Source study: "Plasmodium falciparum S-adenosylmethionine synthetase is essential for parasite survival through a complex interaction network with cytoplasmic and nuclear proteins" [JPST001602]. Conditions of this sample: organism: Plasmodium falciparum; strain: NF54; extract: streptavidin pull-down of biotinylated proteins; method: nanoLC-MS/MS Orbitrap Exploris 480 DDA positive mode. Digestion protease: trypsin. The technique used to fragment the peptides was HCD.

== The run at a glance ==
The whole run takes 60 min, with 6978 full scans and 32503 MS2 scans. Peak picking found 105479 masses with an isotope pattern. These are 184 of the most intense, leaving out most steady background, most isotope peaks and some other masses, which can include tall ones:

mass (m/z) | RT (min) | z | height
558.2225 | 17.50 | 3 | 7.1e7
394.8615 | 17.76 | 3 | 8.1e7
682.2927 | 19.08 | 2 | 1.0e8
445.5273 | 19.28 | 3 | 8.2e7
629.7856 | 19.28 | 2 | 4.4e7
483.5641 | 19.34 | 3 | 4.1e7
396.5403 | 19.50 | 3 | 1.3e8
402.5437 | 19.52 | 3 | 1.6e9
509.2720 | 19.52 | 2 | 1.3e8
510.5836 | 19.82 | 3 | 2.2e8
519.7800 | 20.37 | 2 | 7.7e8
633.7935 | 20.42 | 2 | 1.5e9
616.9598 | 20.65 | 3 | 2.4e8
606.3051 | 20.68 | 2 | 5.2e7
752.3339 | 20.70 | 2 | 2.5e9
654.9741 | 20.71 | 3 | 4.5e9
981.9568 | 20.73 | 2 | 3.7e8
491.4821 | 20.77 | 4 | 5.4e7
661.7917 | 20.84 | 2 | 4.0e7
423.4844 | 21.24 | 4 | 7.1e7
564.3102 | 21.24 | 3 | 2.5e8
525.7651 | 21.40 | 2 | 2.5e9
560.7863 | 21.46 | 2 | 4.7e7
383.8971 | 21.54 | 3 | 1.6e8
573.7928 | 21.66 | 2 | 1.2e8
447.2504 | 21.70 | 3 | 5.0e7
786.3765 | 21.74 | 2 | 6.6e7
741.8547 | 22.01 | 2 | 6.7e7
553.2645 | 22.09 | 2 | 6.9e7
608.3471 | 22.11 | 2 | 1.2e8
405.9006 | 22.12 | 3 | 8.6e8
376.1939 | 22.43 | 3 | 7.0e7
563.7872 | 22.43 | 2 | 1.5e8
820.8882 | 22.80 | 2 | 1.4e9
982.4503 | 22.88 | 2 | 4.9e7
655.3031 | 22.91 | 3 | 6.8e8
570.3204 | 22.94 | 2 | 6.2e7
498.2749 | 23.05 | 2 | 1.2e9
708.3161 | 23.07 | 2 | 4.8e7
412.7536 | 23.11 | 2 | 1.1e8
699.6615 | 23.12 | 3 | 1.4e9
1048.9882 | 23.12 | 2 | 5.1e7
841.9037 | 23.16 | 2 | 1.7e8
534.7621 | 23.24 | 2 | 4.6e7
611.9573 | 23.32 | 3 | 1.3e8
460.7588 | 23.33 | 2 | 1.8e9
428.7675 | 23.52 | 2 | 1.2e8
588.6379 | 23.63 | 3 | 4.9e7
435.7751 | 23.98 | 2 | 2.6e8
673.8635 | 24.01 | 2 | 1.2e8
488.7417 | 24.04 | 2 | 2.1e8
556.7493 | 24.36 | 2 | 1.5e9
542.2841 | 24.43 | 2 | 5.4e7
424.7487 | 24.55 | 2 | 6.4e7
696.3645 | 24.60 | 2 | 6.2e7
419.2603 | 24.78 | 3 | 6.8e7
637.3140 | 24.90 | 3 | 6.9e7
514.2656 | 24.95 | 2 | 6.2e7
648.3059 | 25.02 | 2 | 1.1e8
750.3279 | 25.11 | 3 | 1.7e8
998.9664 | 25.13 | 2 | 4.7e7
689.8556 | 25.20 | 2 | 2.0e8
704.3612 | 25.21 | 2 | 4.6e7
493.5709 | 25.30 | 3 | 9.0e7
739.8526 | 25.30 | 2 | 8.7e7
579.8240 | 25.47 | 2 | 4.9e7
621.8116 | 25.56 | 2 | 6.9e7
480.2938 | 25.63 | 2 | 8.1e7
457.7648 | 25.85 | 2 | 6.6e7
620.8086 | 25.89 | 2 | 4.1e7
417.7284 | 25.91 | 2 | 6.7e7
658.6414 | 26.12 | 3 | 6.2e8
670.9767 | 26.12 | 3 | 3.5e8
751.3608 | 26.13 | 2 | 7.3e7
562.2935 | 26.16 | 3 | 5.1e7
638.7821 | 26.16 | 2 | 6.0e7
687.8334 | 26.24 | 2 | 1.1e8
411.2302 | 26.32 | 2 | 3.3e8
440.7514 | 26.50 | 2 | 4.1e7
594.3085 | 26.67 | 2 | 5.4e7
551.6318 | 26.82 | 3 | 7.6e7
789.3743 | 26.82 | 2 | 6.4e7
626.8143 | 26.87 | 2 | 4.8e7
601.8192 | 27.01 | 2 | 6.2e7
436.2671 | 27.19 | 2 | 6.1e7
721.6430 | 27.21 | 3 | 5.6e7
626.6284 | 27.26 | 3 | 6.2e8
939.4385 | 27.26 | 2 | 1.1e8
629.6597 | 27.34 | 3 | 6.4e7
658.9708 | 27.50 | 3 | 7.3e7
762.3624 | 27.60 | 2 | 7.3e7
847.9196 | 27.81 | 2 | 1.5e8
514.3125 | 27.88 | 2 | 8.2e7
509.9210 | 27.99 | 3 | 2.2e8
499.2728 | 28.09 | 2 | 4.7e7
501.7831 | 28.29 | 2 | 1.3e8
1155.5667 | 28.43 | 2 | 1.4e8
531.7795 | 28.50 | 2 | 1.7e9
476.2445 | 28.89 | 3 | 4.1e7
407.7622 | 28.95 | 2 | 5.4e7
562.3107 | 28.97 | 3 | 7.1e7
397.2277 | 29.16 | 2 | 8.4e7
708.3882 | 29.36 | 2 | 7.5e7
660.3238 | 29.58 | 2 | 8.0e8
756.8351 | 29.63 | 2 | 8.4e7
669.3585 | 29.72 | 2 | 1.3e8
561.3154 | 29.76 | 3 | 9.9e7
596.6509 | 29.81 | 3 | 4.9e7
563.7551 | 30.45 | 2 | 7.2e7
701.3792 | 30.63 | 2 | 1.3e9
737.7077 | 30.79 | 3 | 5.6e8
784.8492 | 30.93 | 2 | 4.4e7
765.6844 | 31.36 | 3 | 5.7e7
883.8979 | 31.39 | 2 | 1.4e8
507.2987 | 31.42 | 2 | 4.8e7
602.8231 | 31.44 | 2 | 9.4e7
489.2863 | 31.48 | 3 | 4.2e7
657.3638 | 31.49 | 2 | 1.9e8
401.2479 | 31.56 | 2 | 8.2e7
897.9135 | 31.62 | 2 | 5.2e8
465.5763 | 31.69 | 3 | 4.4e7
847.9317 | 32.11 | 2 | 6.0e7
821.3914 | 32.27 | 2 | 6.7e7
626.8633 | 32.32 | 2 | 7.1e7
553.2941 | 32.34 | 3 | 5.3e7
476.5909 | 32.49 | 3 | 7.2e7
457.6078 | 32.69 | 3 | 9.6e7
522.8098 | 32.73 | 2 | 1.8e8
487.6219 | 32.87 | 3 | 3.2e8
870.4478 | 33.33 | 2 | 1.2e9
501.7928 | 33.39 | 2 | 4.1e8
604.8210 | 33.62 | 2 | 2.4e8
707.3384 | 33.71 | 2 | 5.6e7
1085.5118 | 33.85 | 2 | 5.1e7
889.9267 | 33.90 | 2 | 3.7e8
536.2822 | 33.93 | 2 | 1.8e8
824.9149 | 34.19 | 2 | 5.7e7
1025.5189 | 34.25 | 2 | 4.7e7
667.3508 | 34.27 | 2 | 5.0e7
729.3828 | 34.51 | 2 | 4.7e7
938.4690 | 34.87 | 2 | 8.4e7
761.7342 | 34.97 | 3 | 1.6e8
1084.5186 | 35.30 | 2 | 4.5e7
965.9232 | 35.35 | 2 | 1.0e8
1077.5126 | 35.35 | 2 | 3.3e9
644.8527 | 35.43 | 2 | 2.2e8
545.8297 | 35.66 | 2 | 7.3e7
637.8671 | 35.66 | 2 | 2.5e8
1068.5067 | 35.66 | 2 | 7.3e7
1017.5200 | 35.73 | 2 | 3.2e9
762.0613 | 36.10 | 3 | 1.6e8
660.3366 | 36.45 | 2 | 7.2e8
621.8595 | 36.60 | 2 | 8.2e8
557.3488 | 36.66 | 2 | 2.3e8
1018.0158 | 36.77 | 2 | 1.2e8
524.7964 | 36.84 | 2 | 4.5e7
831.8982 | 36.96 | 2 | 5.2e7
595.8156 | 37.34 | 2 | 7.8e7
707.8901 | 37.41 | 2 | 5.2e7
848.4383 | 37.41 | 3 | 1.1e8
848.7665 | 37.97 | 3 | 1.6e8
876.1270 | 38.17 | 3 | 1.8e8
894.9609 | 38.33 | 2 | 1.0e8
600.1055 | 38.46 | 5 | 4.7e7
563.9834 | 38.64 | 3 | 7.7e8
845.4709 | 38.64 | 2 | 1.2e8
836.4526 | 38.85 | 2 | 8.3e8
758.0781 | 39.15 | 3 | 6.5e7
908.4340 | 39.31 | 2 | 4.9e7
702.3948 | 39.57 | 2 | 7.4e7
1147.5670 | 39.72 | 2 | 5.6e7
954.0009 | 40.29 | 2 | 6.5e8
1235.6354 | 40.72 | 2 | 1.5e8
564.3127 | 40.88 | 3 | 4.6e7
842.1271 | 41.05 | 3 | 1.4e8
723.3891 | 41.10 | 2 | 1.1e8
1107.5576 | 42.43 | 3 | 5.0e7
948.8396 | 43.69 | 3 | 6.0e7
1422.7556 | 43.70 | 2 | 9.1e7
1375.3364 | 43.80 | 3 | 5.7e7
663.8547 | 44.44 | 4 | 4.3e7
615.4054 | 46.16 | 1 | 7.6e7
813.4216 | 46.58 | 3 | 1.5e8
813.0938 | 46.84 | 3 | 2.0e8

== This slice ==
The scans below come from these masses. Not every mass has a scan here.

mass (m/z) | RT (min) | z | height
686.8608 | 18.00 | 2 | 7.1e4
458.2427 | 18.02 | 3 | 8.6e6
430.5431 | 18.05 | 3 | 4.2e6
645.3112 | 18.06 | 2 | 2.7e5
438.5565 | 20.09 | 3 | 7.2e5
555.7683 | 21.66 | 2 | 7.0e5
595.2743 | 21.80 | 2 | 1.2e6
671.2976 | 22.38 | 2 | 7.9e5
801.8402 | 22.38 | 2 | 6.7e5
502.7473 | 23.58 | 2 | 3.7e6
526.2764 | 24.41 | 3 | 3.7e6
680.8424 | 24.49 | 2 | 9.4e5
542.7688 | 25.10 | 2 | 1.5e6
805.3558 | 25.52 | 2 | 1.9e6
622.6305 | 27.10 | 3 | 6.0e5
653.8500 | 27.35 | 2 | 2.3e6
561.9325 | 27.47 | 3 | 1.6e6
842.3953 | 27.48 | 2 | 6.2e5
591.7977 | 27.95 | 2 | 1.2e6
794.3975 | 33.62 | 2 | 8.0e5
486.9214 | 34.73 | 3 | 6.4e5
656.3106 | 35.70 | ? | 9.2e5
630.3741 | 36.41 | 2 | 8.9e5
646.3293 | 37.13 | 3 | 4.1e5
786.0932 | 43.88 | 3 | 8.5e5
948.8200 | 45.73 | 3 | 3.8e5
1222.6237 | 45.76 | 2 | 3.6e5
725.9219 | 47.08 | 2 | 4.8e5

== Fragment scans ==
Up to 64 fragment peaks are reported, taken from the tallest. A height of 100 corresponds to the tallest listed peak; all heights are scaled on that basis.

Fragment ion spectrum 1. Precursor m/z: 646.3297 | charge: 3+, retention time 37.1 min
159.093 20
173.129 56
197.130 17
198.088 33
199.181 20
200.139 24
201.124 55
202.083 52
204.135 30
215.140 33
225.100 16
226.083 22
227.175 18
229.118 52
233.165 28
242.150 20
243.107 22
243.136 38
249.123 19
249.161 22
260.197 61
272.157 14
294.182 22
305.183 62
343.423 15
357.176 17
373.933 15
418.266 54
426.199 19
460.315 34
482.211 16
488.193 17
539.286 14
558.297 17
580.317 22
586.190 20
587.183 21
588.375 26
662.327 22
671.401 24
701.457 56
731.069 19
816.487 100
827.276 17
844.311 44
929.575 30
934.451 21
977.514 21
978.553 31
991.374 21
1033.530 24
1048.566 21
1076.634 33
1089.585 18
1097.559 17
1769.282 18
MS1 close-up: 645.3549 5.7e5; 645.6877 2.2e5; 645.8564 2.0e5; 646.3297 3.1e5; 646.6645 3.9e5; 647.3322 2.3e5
Ion assignments:
260.197	y2
460.315	y4
588.375	y5
701.457	y6
816.487	y7
929.575	y8
1076.634	y9
243.107	b2
225.100	b2-H2O
226.083	b2-NH3
586.190	b5-H2O
587.183	b5-NH3
844.311	b7-NH3
991.374	b8-NH3
357.176	internal-DLQ
Match: QNMDDKEFLDLQSIIK - 0.99

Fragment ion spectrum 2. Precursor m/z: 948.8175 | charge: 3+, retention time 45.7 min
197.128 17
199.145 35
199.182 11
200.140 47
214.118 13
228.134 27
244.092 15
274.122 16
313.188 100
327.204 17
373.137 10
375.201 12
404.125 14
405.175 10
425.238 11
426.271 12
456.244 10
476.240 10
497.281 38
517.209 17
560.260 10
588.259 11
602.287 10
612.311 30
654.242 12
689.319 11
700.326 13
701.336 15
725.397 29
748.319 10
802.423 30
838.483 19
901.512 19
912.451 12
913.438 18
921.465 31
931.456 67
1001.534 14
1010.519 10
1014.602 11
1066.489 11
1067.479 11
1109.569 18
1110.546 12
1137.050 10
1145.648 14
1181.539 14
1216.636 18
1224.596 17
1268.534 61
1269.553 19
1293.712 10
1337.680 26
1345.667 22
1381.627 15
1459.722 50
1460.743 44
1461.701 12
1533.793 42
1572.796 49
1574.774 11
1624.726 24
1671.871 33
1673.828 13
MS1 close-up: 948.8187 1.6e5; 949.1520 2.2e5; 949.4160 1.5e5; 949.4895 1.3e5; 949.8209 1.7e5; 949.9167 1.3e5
Ion assignments:
497.281	y4
612.311	y5
725.397	y6
838.483	y7
1001.534	y8
1216.636	y10
1345.667	y11
1459.722	y12
1572.796	y13
1671.871	y14
199.145	b2
313.188	b3
426.271	b4
327.204	internal-VNL
373.137	internal-EEN
375.201	internal-NLF
456.244	internal-ENIV
Match: VVNLFDEENIVINETNYIIDHNVK - 0.99

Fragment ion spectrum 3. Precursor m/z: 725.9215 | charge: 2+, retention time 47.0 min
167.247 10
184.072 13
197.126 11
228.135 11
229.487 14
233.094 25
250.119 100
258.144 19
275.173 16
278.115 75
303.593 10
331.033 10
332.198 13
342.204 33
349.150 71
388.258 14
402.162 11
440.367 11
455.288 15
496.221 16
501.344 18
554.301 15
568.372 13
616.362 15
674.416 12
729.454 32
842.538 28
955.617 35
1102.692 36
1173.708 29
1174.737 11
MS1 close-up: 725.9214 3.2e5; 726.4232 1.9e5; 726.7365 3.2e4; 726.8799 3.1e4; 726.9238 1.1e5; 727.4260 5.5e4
Ion assignments:
275.173	y2
388.258	y3
501.344	y4
616.362	y5
729.454	y6
842.538	y7
955.617	y8
1102.692	y9
278.115	b2
349.150	b3
496.221	b4
258.144	y2-NH3
250.119	a2
332.198	internal-AFL
342.204	internal-IID
455.288	internal-LIID
Match: NYAFLIIDILQK - 0.99

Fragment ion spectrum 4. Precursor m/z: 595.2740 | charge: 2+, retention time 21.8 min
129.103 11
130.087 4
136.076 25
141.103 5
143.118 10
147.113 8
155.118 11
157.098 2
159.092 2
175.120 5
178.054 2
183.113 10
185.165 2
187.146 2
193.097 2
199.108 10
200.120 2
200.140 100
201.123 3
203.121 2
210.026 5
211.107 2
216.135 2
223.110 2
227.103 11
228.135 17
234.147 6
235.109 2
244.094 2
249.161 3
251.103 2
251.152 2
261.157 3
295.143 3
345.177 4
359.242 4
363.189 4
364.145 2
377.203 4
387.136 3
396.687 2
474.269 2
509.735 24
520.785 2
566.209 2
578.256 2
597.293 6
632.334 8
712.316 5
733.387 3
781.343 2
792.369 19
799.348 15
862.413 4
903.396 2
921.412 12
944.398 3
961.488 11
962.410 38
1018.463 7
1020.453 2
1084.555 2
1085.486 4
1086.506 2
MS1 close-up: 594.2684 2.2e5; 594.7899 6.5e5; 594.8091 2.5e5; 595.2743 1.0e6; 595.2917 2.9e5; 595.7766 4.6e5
Ion assignments:
147.113	y1
234.147	y2
363.189	y3
597.293	y5
712.316	y6
799.348	y7
962.410	y8
228.135	b2
129.103	y1-H2O
130.087	y1-NH3
216.135	y2-H2O
345.177	y3-H2O
781.343	y7-H2O
944.398	y8-H2O
211.107	b2-NH3
200.140	a2
223.110	internal-YS-CO
235.109	internal-SF
251.103	internal-YS
136.076	Imm-Y
Match: NIYSDSFESK - 0.99

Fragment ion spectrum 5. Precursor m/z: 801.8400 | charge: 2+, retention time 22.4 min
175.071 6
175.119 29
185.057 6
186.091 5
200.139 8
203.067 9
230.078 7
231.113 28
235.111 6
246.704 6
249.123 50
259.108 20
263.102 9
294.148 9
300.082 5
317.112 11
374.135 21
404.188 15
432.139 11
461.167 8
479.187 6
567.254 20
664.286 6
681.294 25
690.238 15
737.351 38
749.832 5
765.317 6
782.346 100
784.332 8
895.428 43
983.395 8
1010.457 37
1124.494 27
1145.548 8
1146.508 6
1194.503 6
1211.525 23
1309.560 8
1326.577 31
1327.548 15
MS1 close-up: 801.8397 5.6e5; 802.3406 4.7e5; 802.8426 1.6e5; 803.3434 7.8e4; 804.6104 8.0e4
Ion assignments:
175.119	y1
404.188	y3
567.254	y4
681.294	y5
782.346	y6
895.428	y7
1010.457	y8
1124.494	y9
1211.525	y10
1326.577	y11
765.317	y6-NH3
1194.503	y10-NH3
259.108	b2-H2O
374.135	b3-H2O
461.167	b4-H2O
690.238	b6-H2O
249.123	a2
175.071	internal-DS-CO
185.057	internal-DS-H2O
203.067	internal-DS
230.078	internal-ND
263.102	internal-FD
317.112	internal-DSN
432.139	internal-DSND
Match: EFDSNDITNYNDR - 0.99

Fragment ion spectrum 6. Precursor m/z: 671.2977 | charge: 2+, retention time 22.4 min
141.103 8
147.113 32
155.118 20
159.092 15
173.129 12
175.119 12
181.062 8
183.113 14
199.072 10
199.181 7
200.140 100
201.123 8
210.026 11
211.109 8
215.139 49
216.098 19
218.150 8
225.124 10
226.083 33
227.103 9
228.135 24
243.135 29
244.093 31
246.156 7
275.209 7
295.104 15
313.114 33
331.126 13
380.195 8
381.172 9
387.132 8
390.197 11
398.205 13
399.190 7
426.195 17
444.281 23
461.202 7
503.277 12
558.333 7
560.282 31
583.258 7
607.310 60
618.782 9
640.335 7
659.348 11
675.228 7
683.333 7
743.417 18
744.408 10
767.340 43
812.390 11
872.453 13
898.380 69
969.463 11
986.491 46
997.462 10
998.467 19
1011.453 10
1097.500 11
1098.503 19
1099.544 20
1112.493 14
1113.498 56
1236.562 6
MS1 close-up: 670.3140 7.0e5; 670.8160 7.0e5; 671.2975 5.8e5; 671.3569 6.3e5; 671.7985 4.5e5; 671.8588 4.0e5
Ion assignments:
147.113	y1
218.150	y2
607.310	y5
767.340	y6
898.380	y7
1098.503	y9
244.093	b2
331.126	b3
200.140	y2-H2O
201.123	y2-NH3
226.083	b2-H2O
313.114	b3-H2O
426.195	b4-H2O
216.098	a2
387.132	internal-C(cam)PE
461.202	internal-PEYA
Match: ENSIMC(cam)PEYAK - 0.99

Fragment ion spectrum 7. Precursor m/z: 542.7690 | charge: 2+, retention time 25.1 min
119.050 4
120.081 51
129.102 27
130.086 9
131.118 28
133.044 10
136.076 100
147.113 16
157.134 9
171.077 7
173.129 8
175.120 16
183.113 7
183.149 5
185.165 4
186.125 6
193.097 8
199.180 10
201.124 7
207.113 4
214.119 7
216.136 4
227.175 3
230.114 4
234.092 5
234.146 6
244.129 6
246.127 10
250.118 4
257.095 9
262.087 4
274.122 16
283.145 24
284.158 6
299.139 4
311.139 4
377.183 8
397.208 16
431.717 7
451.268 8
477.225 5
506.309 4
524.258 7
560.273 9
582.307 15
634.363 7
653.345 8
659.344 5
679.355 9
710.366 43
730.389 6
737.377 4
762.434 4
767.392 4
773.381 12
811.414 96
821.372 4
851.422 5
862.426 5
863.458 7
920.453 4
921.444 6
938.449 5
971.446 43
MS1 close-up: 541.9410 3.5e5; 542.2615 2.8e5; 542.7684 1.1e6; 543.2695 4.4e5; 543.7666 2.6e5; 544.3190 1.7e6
Ion assignments:
175.120	y1
451.268	y3
582.307	y4
653.345	y5
710.366	y6
811.414	y7
971.446	y8
274.122	b2
283.145	y4-NH3++
397.208	y7-H2O++
477.225	y8-H2O++
246.127	a2
230.114	internal-TGA
234.092	internal-C(cam)T-CO
262.087	internal-C(cam)T
133.044	Imm-C(cam)
136.076	Imm-Y
Match: IC(cam)TGAMYLR - 0.99

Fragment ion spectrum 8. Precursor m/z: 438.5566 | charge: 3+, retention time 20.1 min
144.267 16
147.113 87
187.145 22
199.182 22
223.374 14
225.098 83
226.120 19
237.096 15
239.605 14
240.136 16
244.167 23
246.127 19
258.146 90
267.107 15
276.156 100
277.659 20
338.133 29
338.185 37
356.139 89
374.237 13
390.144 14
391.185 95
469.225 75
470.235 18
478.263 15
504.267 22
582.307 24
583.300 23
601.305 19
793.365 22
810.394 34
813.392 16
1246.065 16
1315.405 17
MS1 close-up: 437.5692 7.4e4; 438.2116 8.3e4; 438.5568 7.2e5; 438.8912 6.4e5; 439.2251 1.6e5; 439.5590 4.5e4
Ion assignments:
147.113	y1
276.156	y2
391.185	y3
504.267	y4
356.139	b3
469.225	b4
582.307	b5
810.394	b7
258.146	y2-H2O
583.300	y10-NH3++
793.365	b7-NH3
225.098	internal-SH
338.185	internal-SHI
Match: MSHIINNIDEK - 0.99

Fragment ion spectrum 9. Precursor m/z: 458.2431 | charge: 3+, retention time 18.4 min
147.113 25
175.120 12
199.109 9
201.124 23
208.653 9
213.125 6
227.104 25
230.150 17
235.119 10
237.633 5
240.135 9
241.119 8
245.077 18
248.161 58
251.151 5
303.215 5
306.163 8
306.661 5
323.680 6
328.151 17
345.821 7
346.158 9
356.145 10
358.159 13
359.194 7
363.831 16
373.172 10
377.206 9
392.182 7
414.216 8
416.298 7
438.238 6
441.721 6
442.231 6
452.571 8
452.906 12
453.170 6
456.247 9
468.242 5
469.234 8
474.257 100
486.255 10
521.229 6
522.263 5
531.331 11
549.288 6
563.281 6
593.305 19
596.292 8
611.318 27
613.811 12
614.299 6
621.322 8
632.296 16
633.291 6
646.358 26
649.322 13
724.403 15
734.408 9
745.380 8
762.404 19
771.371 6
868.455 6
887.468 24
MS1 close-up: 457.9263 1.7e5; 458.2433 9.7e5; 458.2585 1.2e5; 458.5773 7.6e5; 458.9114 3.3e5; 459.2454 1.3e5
Ion assignments:
147.113	y1
248.161	y2
377.206	y3
474.257	y4
237.633	y4++
611.318	y5
306.163	y5++
724.403	y6
887.468	y7
373.172	b3
486.255	b4
649.322	b5
762.404	b6
563.281	b9++
613.811	b10++
359.194	y3-H2O
456.247	y4-H2O
593.305	y5-H2O
549.288	y9-H2O++
614.299	y10-NH3++
240.135	b2-H2O
241.119	b2-NH3
356.145	b3-NH3
468.242	b4-H2O
469.234	b4-NH3
235.119	b4-NH3++
632.296	b5-NH3
745.380	b6-NH3
441.721	b7-NH3++
230.150	a2
734.408	a6
452.571	prec-NH3+++
199.109	internal-PE-CO
227.104	internal-PE
245.077	internal-ED
251.151	internal-IH
328.151	internal-PET
392.182	internal-DIY
414.216	internal-YIH
521.229	internal-EDIY
452.906	prec-NH3+++ M+1
Match: KEDIYIHPETK - 0.99

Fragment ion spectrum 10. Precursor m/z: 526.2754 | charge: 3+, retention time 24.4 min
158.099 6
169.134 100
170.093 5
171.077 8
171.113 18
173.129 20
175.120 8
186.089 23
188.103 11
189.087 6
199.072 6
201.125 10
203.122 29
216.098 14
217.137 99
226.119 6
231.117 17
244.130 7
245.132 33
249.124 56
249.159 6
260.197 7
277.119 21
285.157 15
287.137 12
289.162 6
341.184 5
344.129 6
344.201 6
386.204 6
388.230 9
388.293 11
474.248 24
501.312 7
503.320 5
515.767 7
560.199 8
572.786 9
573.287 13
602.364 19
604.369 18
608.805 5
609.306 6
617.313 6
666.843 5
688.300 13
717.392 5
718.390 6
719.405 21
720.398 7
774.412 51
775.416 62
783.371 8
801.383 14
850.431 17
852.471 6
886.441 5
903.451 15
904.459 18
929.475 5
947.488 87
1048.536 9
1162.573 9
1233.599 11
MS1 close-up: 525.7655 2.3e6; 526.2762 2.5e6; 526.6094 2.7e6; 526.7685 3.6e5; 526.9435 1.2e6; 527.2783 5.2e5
Ion assignments:
260.197	y2
388.293	y3
503.320	y4
604.369	y5
850.431	y7
947.488	y8
474.248	y8++
1048.536	y9
1162.573	y10
617.313	y11++
666.843	y12++
245.132	b2
344.201	b3
929.475	y8-H2O
515.767	y9-H2O++
572.786	y10-H2O++
608.805	y11-NH3++
217.137	a2
285.157	internal-VAN
287.137	internal-ANT
344.129	internal-PMD
386.204	internal-VANT
560.199	internal-PMDTD
688.300	internal-PMDTDK
609.306	y11-NH3++ M+1
Match: IMVANTPMDTDKIK - 0.99
Probable second peptide in the scan: FEGDTLVNR (2+, m/z 525.77): y1 175.120, b2 277.119, y2 289.162, y3 388.230, y4 501.312, y5 602.364, y6 717.392, y7 774.412, y8 903.451

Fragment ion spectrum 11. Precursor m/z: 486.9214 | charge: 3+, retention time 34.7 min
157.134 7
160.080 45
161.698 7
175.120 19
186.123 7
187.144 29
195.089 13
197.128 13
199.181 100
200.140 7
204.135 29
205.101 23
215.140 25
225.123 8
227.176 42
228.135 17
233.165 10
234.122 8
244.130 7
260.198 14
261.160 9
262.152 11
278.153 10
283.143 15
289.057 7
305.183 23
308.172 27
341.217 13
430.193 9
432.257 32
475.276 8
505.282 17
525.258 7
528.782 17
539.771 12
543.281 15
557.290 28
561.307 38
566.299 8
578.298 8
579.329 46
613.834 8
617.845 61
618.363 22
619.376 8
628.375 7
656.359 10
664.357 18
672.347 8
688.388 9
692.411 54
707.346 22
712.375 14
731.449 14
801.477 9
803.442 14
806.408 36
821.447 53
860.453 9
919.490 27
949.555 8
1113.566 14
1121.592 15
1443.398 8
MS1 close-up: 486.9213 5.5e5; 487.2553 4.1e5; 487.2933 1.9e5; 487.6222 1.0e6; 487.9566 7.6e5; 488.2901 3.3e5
Ion assignments:
204.135	y2
305.183	y3
578.298	y5
707.346	y6
806.408	y7
919.490	y8
528.782	y9++
1113.566	y10
557.290	y10++
613.834	y11++
664.357	y12++
186.123	y2-H2O
205.101	a2
308.172	internal-IGH
Match: MTIGHLVEC(cam)LTGK - 0.99
Probable second peptide in the scan: LIIGDKEIFGISR (3+, m/z 487.62): y1 175.120, b2 227.176, y2 262.152, y4 432.257, y5 579.329, y6 692.411, y8 949.555, y10 1121.592

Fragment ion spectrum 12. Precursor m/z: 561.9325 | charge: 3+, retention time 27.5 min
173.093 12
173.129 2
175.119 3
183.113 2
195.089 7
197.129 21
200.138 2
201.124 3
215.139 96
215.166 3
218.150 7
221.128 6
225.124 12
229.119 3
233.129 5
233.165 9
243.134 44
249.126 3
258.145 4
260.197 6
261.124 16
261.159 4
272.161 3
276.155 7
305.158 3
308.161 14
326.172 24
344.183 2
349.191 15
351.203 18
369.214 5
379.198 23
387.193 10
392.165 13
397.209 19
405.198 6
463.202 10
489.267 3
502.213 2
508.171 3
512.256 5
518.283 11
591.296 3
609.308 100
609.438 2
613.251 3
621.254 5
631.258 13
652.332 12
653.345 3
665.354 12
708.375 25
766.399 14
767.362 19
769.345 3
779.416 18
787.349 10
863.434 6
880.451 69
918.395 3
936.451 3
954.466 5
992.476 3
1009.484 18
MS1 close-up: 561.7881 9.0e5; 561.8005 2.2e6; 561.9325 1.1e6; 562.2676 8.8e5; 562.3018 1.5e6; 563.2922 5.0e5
Ion assignments:
276.155	y2
405.198	y3
518.283	y4
665.354	y5
766.399	y6
954.466	y8
502.213	b4
631.258	b5
787.349	b7
918.395	b8
769.345	b13++
258.145	y2-H2O
387.193	y3-H2O
936.451	y8-H2O
613.251	b5-H2O
Match: KDEEEVGMTFIEEK - 0.90
Probable second peptide in the scan: ELTAVPYMAK (2+, m/z 561.80): y2 218.150, b2 243.134, b3 344.183, y3 349.191, y4 512.256, y5 609.308, y6 708.375, y7 779.416

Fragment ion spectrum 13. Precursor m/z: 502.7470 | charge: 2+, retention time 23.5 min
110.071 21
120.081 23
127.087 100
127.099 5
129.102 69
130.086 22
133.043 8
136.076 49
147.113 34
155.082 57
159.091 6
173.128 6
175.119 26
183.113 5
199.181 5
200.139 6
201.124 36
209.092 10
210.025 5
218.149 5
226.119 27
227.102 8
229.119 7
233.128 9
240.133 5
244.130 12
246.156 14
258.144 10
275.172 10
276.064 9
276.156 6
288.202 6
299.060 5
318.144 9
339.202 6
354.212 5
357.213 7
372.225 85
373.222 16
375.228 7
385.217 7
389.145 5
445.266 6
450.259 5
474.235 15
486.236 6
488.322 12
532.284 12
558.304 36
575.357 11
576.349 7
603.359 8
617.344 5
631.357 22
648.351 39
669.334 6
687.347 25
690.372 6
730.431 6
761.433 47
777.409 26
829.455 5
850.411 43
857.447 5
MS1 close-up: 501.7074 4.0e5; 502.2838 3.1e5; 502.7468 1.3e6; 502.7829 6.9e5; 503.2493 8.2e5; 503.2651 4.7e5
Ion assignments:
147.113	y1
218.149	y2
275.172	y3
372.225	y4
558.304	y5
687.347	y6
850.411	y7
474.235	y8++
155.082	b2
318.144	b3
129.102	y1-H2O
130.086	y1-NH3
200.139	y2-H2O
201.124	y2-NH3
258.144	y3-NH3
354.212	y4-H2O
669.334	y6-H2O
127.087	a2
226.119	internal-PGA
136.076	Imm-Y
159.091	Imm-W
Match: GPYEWPGAK - 0.99
Probable second peptide in the scan: RLDFVPEK (2+, m/z 502.28): y2 276.156, b3 385.217, b4 532.284, b5 631.357, b7 857.447

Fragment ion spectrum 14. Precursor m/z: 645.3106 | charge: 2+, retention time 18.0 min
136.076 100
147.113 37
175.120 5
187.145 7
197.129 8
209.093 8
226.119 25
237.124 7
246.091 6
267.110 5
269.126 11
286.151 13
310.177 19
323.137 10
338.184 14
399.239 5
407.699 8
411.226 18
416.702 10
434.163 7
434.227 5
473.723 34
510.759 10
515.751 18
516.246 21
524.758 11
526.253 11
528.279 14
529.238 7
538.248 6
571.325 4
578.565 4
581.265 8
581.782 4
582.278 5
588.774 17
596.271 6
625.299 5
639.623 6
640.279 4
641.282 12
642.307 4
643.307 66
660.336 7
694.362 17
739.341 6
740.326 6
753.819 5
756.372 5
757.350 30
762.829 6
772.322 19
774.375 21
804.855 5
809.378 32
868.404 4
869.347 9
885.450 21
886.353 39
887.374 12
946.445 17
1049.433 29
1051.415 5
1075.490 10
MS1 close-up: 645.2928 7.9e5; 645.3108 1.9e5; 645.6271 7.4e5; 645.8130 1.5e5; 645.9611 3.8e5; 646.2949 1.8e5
Ion assignments:
175.120	y1
338.184	y2
581.265	y4
694.362	y5
809.378	y6
946.445	y7
473.723	y7++
1075.490	y8
538.248	y8++
588.774	y9++
596.271	b5
529.238	y8-H2O++
197.129	b2-H2O
187.145	a2
136.076	Imm-Y
Match: ITEHDINEYR - 0.99
Probable second peptide in the scan: ERIEDNKYNMDDTYK (3+, m/z 645.29): y1 147.113, b2 286.151, y2 310.177, b3 399.239, y3 411.226, y4 526.253, b4 528.279, y5 641.282, b5 643.307, b6 757.350, y6 772.322, b7 885.450, y8 1049.433

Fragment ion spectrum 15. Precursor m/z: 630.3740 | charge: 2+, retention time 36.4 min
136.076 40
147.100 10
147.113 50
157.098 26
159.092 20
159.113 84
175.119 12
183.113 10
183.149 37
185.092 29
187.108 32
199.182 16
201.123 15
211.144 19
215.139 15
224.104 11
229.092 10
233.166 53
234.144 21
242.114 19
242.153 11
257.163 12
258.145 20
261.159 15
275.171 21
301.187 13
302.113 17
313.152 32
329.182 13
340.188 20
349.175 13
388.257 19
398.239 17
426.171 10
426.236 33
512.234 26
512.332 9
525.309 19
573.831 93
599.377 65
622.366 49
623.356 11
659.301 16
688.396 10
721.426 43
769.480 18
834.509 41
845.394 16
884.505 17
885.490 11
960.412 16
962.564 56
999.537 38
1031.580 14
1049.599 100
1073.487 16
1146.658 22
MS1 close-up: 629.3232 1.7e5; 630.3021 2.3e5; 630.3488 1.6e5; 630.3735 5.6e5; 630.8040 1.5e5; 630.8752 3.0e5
Ion assignments:
147.113	y1
275.171	y2
388.257	y3
622.366	y5
721.426	y6
834.509	y7
962.564	y9
1049.599	y10
525.309	y10++
1146.658	y11
573.831	y11++
211.144	b2
426.236	b5
257.163	y2-H2O
258.145	y2-NH3
1031.580	y10-H2O
183.149	a2
398.239	a5
157.098	internal-PS-CO
159.113	internal-VS-CO
185.092	internal-PS
187.108	internal-VS
224.104	internal-PSG-H2O
233.166	internal-FL-CO
242.114	internal-PSG
261.159	internal-FL
313.152	internal-PSGA
329.182	internal-SGAL
Match: LPSGALVSFLQK - 0.99

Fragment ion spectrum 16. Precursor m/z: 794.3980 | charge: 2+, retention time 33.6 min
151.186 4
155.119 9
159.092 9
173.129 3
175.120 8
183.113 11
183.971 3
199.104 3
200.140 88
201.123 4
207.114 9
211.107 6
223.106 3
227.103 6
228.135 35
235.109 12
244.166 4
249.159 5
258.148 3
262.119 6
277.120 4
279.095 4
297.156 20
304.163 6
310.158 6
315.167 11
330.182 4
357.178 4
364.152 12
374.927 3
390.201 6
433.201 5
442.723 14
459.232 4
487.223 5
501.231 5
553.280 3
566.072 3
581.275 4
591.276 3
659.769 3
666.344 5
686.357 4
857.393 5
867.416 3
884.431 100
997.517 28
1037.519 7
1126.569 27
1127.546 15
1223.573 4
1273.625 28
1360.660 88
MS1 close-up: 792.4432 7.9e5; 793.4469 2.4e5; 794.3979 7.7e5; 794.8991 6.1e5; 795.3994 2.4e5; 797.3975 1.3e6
Ion assignments:
175.120	y1
304.163	y2
433.201	y3
884.431	y5
442.723	y5++
997.517	y6
1126.569	y7
1273.625	y8
1360.660	y9
228.135	b2
315.167	b3
591.276	b5
211.107	b2-NH3
297.156	b3-H2O
686.357	b6-H2O
200.140	a2
173.129	internal-IS-CO
183.113	internal-IS-H2O
201.123	internal-IS
207.114	internal-SF-CO
235.109	internal-SF
277.120	internal-FE
364.152	internal-SFE
390.201	internal-FEL
581.275	internal-PK(bio)E
Match: NISFELPK(bio)EER - 0.90

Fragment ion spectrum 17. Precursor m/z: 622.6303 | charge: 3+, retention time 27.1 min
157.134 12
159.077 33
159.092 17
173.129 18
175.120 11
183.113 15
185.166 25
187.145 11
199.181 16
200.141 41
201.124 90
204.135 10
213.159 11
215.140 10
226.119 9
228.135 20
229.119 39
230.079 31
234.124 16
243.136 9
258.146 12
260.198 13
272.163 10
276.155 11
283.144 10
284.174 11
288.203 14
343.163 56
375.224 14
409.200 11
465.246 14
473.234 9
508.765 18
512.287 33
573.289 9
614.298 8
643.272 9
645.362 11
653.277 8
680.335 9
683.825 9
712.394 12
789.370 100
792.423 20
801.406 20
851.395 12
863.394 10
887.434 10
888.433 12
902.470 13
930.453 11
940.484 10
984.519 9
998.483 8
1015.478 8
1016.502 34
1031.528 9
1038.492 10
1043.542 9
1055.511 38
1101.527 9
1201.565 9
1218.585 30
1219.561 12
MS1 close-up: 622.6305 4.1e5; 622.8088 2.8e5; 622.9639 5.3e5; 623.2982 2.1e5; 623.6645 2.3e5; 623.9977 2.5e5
Ion assignments:
276.155	y2
375.224	y3
512.287	y4
712.394	y6
940.484	y8
1055.511	y9
1218.585	y10
159.077	b2
272.163	b3
258.146	y2-H2O
1038.492	y9-NH3
1201.565	y10-NH3
343.163	internal-LDN
Match: SALDNFYDNNSIHVEK - 0.99

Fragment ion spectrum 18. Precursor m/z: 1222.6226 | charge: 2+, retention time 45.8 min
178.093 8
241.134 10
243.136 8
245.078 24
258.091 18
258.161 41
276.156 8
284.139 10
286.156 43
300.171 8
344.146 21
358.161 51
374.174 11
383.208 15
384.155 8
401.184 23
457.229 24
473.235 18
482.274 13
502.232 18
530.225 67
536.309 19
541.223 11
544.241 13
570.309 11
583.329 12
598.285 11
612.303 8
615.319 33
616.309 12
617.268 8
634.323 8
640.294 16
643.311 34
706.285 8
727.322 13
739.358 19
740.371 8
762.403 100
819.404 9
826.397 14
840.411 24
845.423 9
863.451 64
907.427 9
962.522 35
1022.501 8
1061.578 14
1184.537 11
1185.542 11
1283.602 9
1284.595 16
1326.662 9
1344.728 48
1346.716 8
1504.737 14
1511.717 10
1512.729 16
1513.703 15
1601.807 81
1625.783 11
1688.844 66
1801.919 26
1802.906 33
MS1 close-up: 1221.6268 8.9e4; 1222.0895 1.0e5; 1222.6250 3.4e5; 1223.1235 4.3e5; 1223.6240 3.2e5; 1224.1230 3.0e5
Ion assignments:
276.156	y2
536.309	y4
762.403	y6
863.451	y7
962.522	y8
1061.578	y9
1344.728	y11
1504.737	y12
1601.807	y13
1688.844	y14
1801.919	y15
286.156	b2
401.184	b3
530.225	b4
643.311	b5
258.161	a2
502.232	a4
615.319	a5
243.136	internal-EI
245.078	internal-DE
258.091	internal-PC(cam)
284.139	internal-PW
344.146	internal-VDE
358.161	internal-DEI
374.174	internal-PEF
383.208	internal-PWV
457.229	internal-VDEI
482.274	internal-PWVV
541.223	internal-PC(cam)PW
583.329	internal-PWVVT
640.294	internal-PC(cam)PWV
739.358	internal-PC(cam)PWVV
Match: WVDEIISPC(cam)PWVVTPEFLEK - 0.99

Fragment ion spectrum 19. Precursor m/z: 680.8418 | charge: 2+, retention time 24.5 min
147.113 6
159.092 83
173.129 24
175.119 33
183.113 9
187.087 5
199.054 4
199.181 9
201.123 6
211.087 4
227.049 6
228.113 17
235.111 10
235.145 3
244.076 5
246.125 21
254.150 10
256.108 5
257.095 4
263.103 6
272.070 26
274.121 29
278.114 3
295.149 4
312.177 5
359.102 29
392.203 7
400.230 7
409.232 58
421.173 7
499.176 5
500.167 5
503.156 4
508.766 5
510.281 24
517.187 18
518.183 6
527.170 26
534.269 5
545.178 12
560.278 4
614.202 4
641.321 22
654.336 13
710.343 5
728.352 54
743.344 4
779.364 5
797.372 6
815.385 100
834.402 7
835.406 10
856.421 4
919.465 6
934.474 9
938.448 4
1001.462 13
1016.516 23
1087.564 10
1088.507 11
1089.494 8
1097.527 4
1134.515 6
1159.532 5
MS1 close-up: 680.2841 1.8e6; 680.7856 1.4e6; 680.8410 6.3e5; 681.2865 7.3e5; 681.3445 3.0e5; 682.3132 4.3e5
Ion assignments:
147.113	y1
534.269	y4
919.465	y8
1016.516	y9
508.766	y9++
1087.564	y10
274.121	b2
256.108	b2-H2O
246.125	a2
Match: LC(cam)APSQGLC(cam)LNK - 0.90

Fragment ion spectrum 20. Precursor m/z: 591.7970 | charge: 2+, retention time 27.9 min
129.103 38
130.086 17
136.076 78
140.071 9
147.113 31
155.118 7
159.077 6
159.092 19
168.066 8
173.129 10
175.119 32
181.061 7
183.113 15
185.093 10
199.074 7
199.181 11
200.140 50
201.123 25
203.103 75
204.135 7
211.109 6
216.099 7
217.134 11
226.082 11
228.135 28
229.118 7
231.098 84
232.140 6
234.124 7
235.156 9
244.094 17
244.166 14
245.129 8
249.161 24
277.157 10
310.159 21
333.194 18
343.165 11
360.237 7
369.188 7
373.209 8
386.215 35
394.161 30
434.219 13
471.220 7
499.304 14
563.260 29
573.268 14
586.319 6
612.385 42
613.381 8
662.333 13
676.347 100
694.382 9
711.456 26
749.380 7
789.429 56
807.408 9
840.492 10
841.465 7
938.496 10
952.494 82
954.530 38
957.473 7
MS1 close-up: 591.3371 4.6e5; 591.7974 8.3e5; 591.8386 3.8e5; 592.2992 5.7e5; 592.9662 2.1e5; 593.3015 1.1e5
Ion assignments:
175.119	y1
434.219	y3
563.260	y4
676.347	y5
789.429	y6
952.494	y7
231.098	b2
394.161	b3
749.380	b6
386.215	y6-H2O++
203.103	a2
249.161	internal-YI-CO
277.157	internal-YI
136.076	Imm-Y
Match: TEYILEQMR - 0.99

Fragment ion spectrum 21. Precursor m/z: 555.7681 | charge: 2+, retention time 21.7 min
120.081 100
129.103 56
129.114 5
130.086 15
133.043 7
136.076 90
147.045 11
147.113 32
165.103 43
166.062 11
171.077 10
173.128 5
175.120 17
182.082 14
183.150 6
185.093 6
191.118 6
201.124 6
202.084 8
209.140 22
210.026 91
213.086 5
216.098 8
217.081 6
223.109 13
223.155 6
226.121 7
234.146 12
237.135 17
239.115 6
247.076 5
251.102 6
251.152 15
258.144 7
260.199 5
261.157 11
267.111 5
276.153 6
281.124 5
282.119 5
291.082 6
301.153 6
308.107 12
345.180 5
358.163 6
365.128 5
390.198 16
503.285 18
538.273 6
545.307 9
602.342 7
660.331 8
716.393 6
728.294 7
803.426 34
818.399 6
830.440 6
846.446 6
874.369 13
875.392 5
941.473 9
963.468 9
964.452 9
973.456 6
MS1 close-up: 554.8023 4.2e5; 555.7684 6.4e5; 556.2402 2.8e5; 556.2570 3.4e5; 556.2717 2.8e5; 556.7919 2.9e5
Ion assignments:
147.113	y1
276.153	y2
390.198	y3
503.285	y4
716.393	y6
803.426	y7
308.107	b2
129.103	y1-H2O
130.086	y1-NH3
258.144	y2-H2O
301.153	internal-SNV
120.081	Imm-F
133.043	Imm-C(cam)
Match: FC(cam)SNVLNEK - 0.99

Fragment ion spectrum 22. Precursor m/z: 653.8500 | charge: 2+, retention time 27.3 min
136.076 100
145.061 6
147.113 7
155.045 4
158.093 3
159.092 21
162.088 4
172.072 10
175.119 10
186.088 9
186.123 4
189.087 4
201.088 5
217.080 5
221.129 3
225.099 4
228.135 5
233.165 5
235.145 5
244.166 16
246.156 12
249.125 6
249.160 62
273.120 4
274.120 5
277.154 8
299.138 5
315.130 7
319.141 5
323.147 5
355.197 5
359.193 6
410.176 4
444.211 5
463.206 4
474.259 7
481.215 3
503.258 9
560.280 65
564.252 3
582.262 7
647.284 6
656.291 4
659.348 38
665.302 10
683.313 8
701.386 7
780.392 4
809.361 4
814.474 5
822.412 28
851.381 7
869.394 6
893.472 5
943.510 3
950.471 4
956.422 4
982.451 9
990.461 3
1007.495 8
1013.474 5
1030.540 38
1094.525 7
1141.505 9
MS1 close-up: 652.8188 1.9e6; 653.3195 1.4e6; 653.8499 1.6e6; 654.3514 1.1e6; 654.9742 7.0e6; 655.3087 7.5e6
Ion assignments:
147.113	y1
244.166	y2
474.259	y4
701.386	y6
814.474	y7
943.510	y8
1030.540	y9
277.154	b2
355.197	y3-H2O
249.160	a2
444.211	internal-SEIN
136.076	Imm-Y
Match: YISEINITEPK - 0.99

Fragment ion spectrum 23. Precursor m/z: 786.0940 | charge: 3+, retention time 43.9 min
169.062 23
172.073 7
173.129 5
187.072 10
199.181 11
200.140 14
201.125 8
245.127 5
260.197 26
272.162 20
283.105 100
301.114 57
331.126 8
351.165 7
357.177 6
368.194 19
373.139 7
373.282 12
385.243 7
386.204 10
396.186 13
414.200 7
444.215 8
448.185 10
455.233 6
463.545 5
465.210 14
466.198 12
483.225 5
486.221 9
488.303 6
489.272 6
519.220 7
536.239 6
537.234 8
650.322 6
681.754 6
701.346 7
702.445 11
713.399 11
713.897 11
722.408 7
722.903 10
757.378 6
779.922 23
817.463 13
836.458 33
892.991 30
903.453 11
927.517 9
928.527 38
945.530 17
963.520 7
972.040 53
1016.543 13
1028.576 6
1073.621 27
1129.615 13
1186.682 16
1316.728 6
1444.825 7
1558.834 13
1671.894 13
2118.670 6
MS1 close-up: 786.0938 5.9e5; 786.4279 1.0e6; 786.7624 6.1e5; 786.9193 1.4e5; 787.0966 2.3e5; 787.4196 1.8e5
Ion assignments:
260.197	y2
373.282	y3
488.303	y4
702.445	y6
817.463	y7
945.530	y8
1073.621	y9
1186.682	y10
722.408	y12++
1558.834	y13
779.922	y13++
1671.894	y14
836.458	y14++
892.991	y15++
928.527	y16++
972.040	y17++
1028.576	y18++
187.072	b2
301.114	b3
414.200	b4
927.517	y8-H2O
713.399	y12-H2O++
713.897	y12-NH3++
963.520	y17-NH3++
169.062	b2-H2O
283.105	b3-H2O
396.186	b4-H2O
483.225	b5-H2O
386.204	a4
172.073	internal-GN
173.129	internal-LS-CO
201.125	internal-LS
272.162	internal-LSA
357.177	internal-IDQ
373.139	internal-DQE
385.243	internal-LSAI
486.221	internal-IDQE
722.903	y12++ M+1
Match: EGNLSAIIDQEIKQDTLDILK - 0.99

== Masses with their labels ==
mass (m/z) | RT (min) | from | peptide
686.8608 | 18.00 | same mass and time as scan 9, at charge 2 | KEDIYIHPETK
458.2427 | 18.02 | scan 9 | KEDIYIHPETK
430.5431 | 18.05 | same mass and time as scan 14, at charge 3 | ITEHDINEYR
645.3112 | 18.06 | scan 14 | ITEHDINEYR
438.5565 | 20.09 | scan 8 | MSHIINNIDEK
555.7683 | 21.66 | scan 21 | FC(cam)SNVLNEK
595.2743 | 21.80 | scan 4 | NIYSDSFESK
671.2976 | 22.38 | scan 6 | ENSIMC(cam)PEYAK
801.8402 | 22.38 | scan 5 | EFDSNDITNYNDR
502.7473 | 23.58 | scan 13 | GPYEWPGAK
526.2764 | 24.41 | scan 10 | IMVANTPMDTDKIK
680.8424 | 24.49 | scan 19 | LC(cam)APSQGLC(cam)LNK
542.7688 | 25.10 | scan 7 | IC(cam)TGAMYLR
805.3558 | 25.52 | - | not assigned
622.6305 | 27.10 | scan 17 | SALDNFYDNNSIHVEK
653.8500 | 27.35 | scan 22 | YISEINITEPK
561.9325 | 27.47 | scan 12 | KDEEEVGMTFIEEK
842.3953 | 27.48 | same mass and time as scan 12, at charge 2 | KDEEEVGMTFIEEK
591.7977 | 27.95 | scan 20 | TEYILEQMR
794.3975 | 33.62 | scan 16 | NISFELPK(bio)EER
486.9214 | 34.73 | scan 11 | MTIGHLVEC(cam)LTGK
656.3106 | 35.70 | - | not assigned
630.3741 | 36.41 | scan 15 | LPSGALVSFLQK
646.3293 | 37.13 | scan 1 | QNMDDKEFLDLQSIIK
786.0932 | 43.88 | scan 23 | EGNLSAIIDQEIKQDTLDILK
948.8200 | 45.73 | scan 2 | VVNLFDEENIVINETNYIIDHNVK
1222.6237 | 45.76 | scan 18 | WVDEIISPC(cam)PWVVTPEFLEK
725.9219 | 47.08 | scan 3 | NYAFLIIDILQK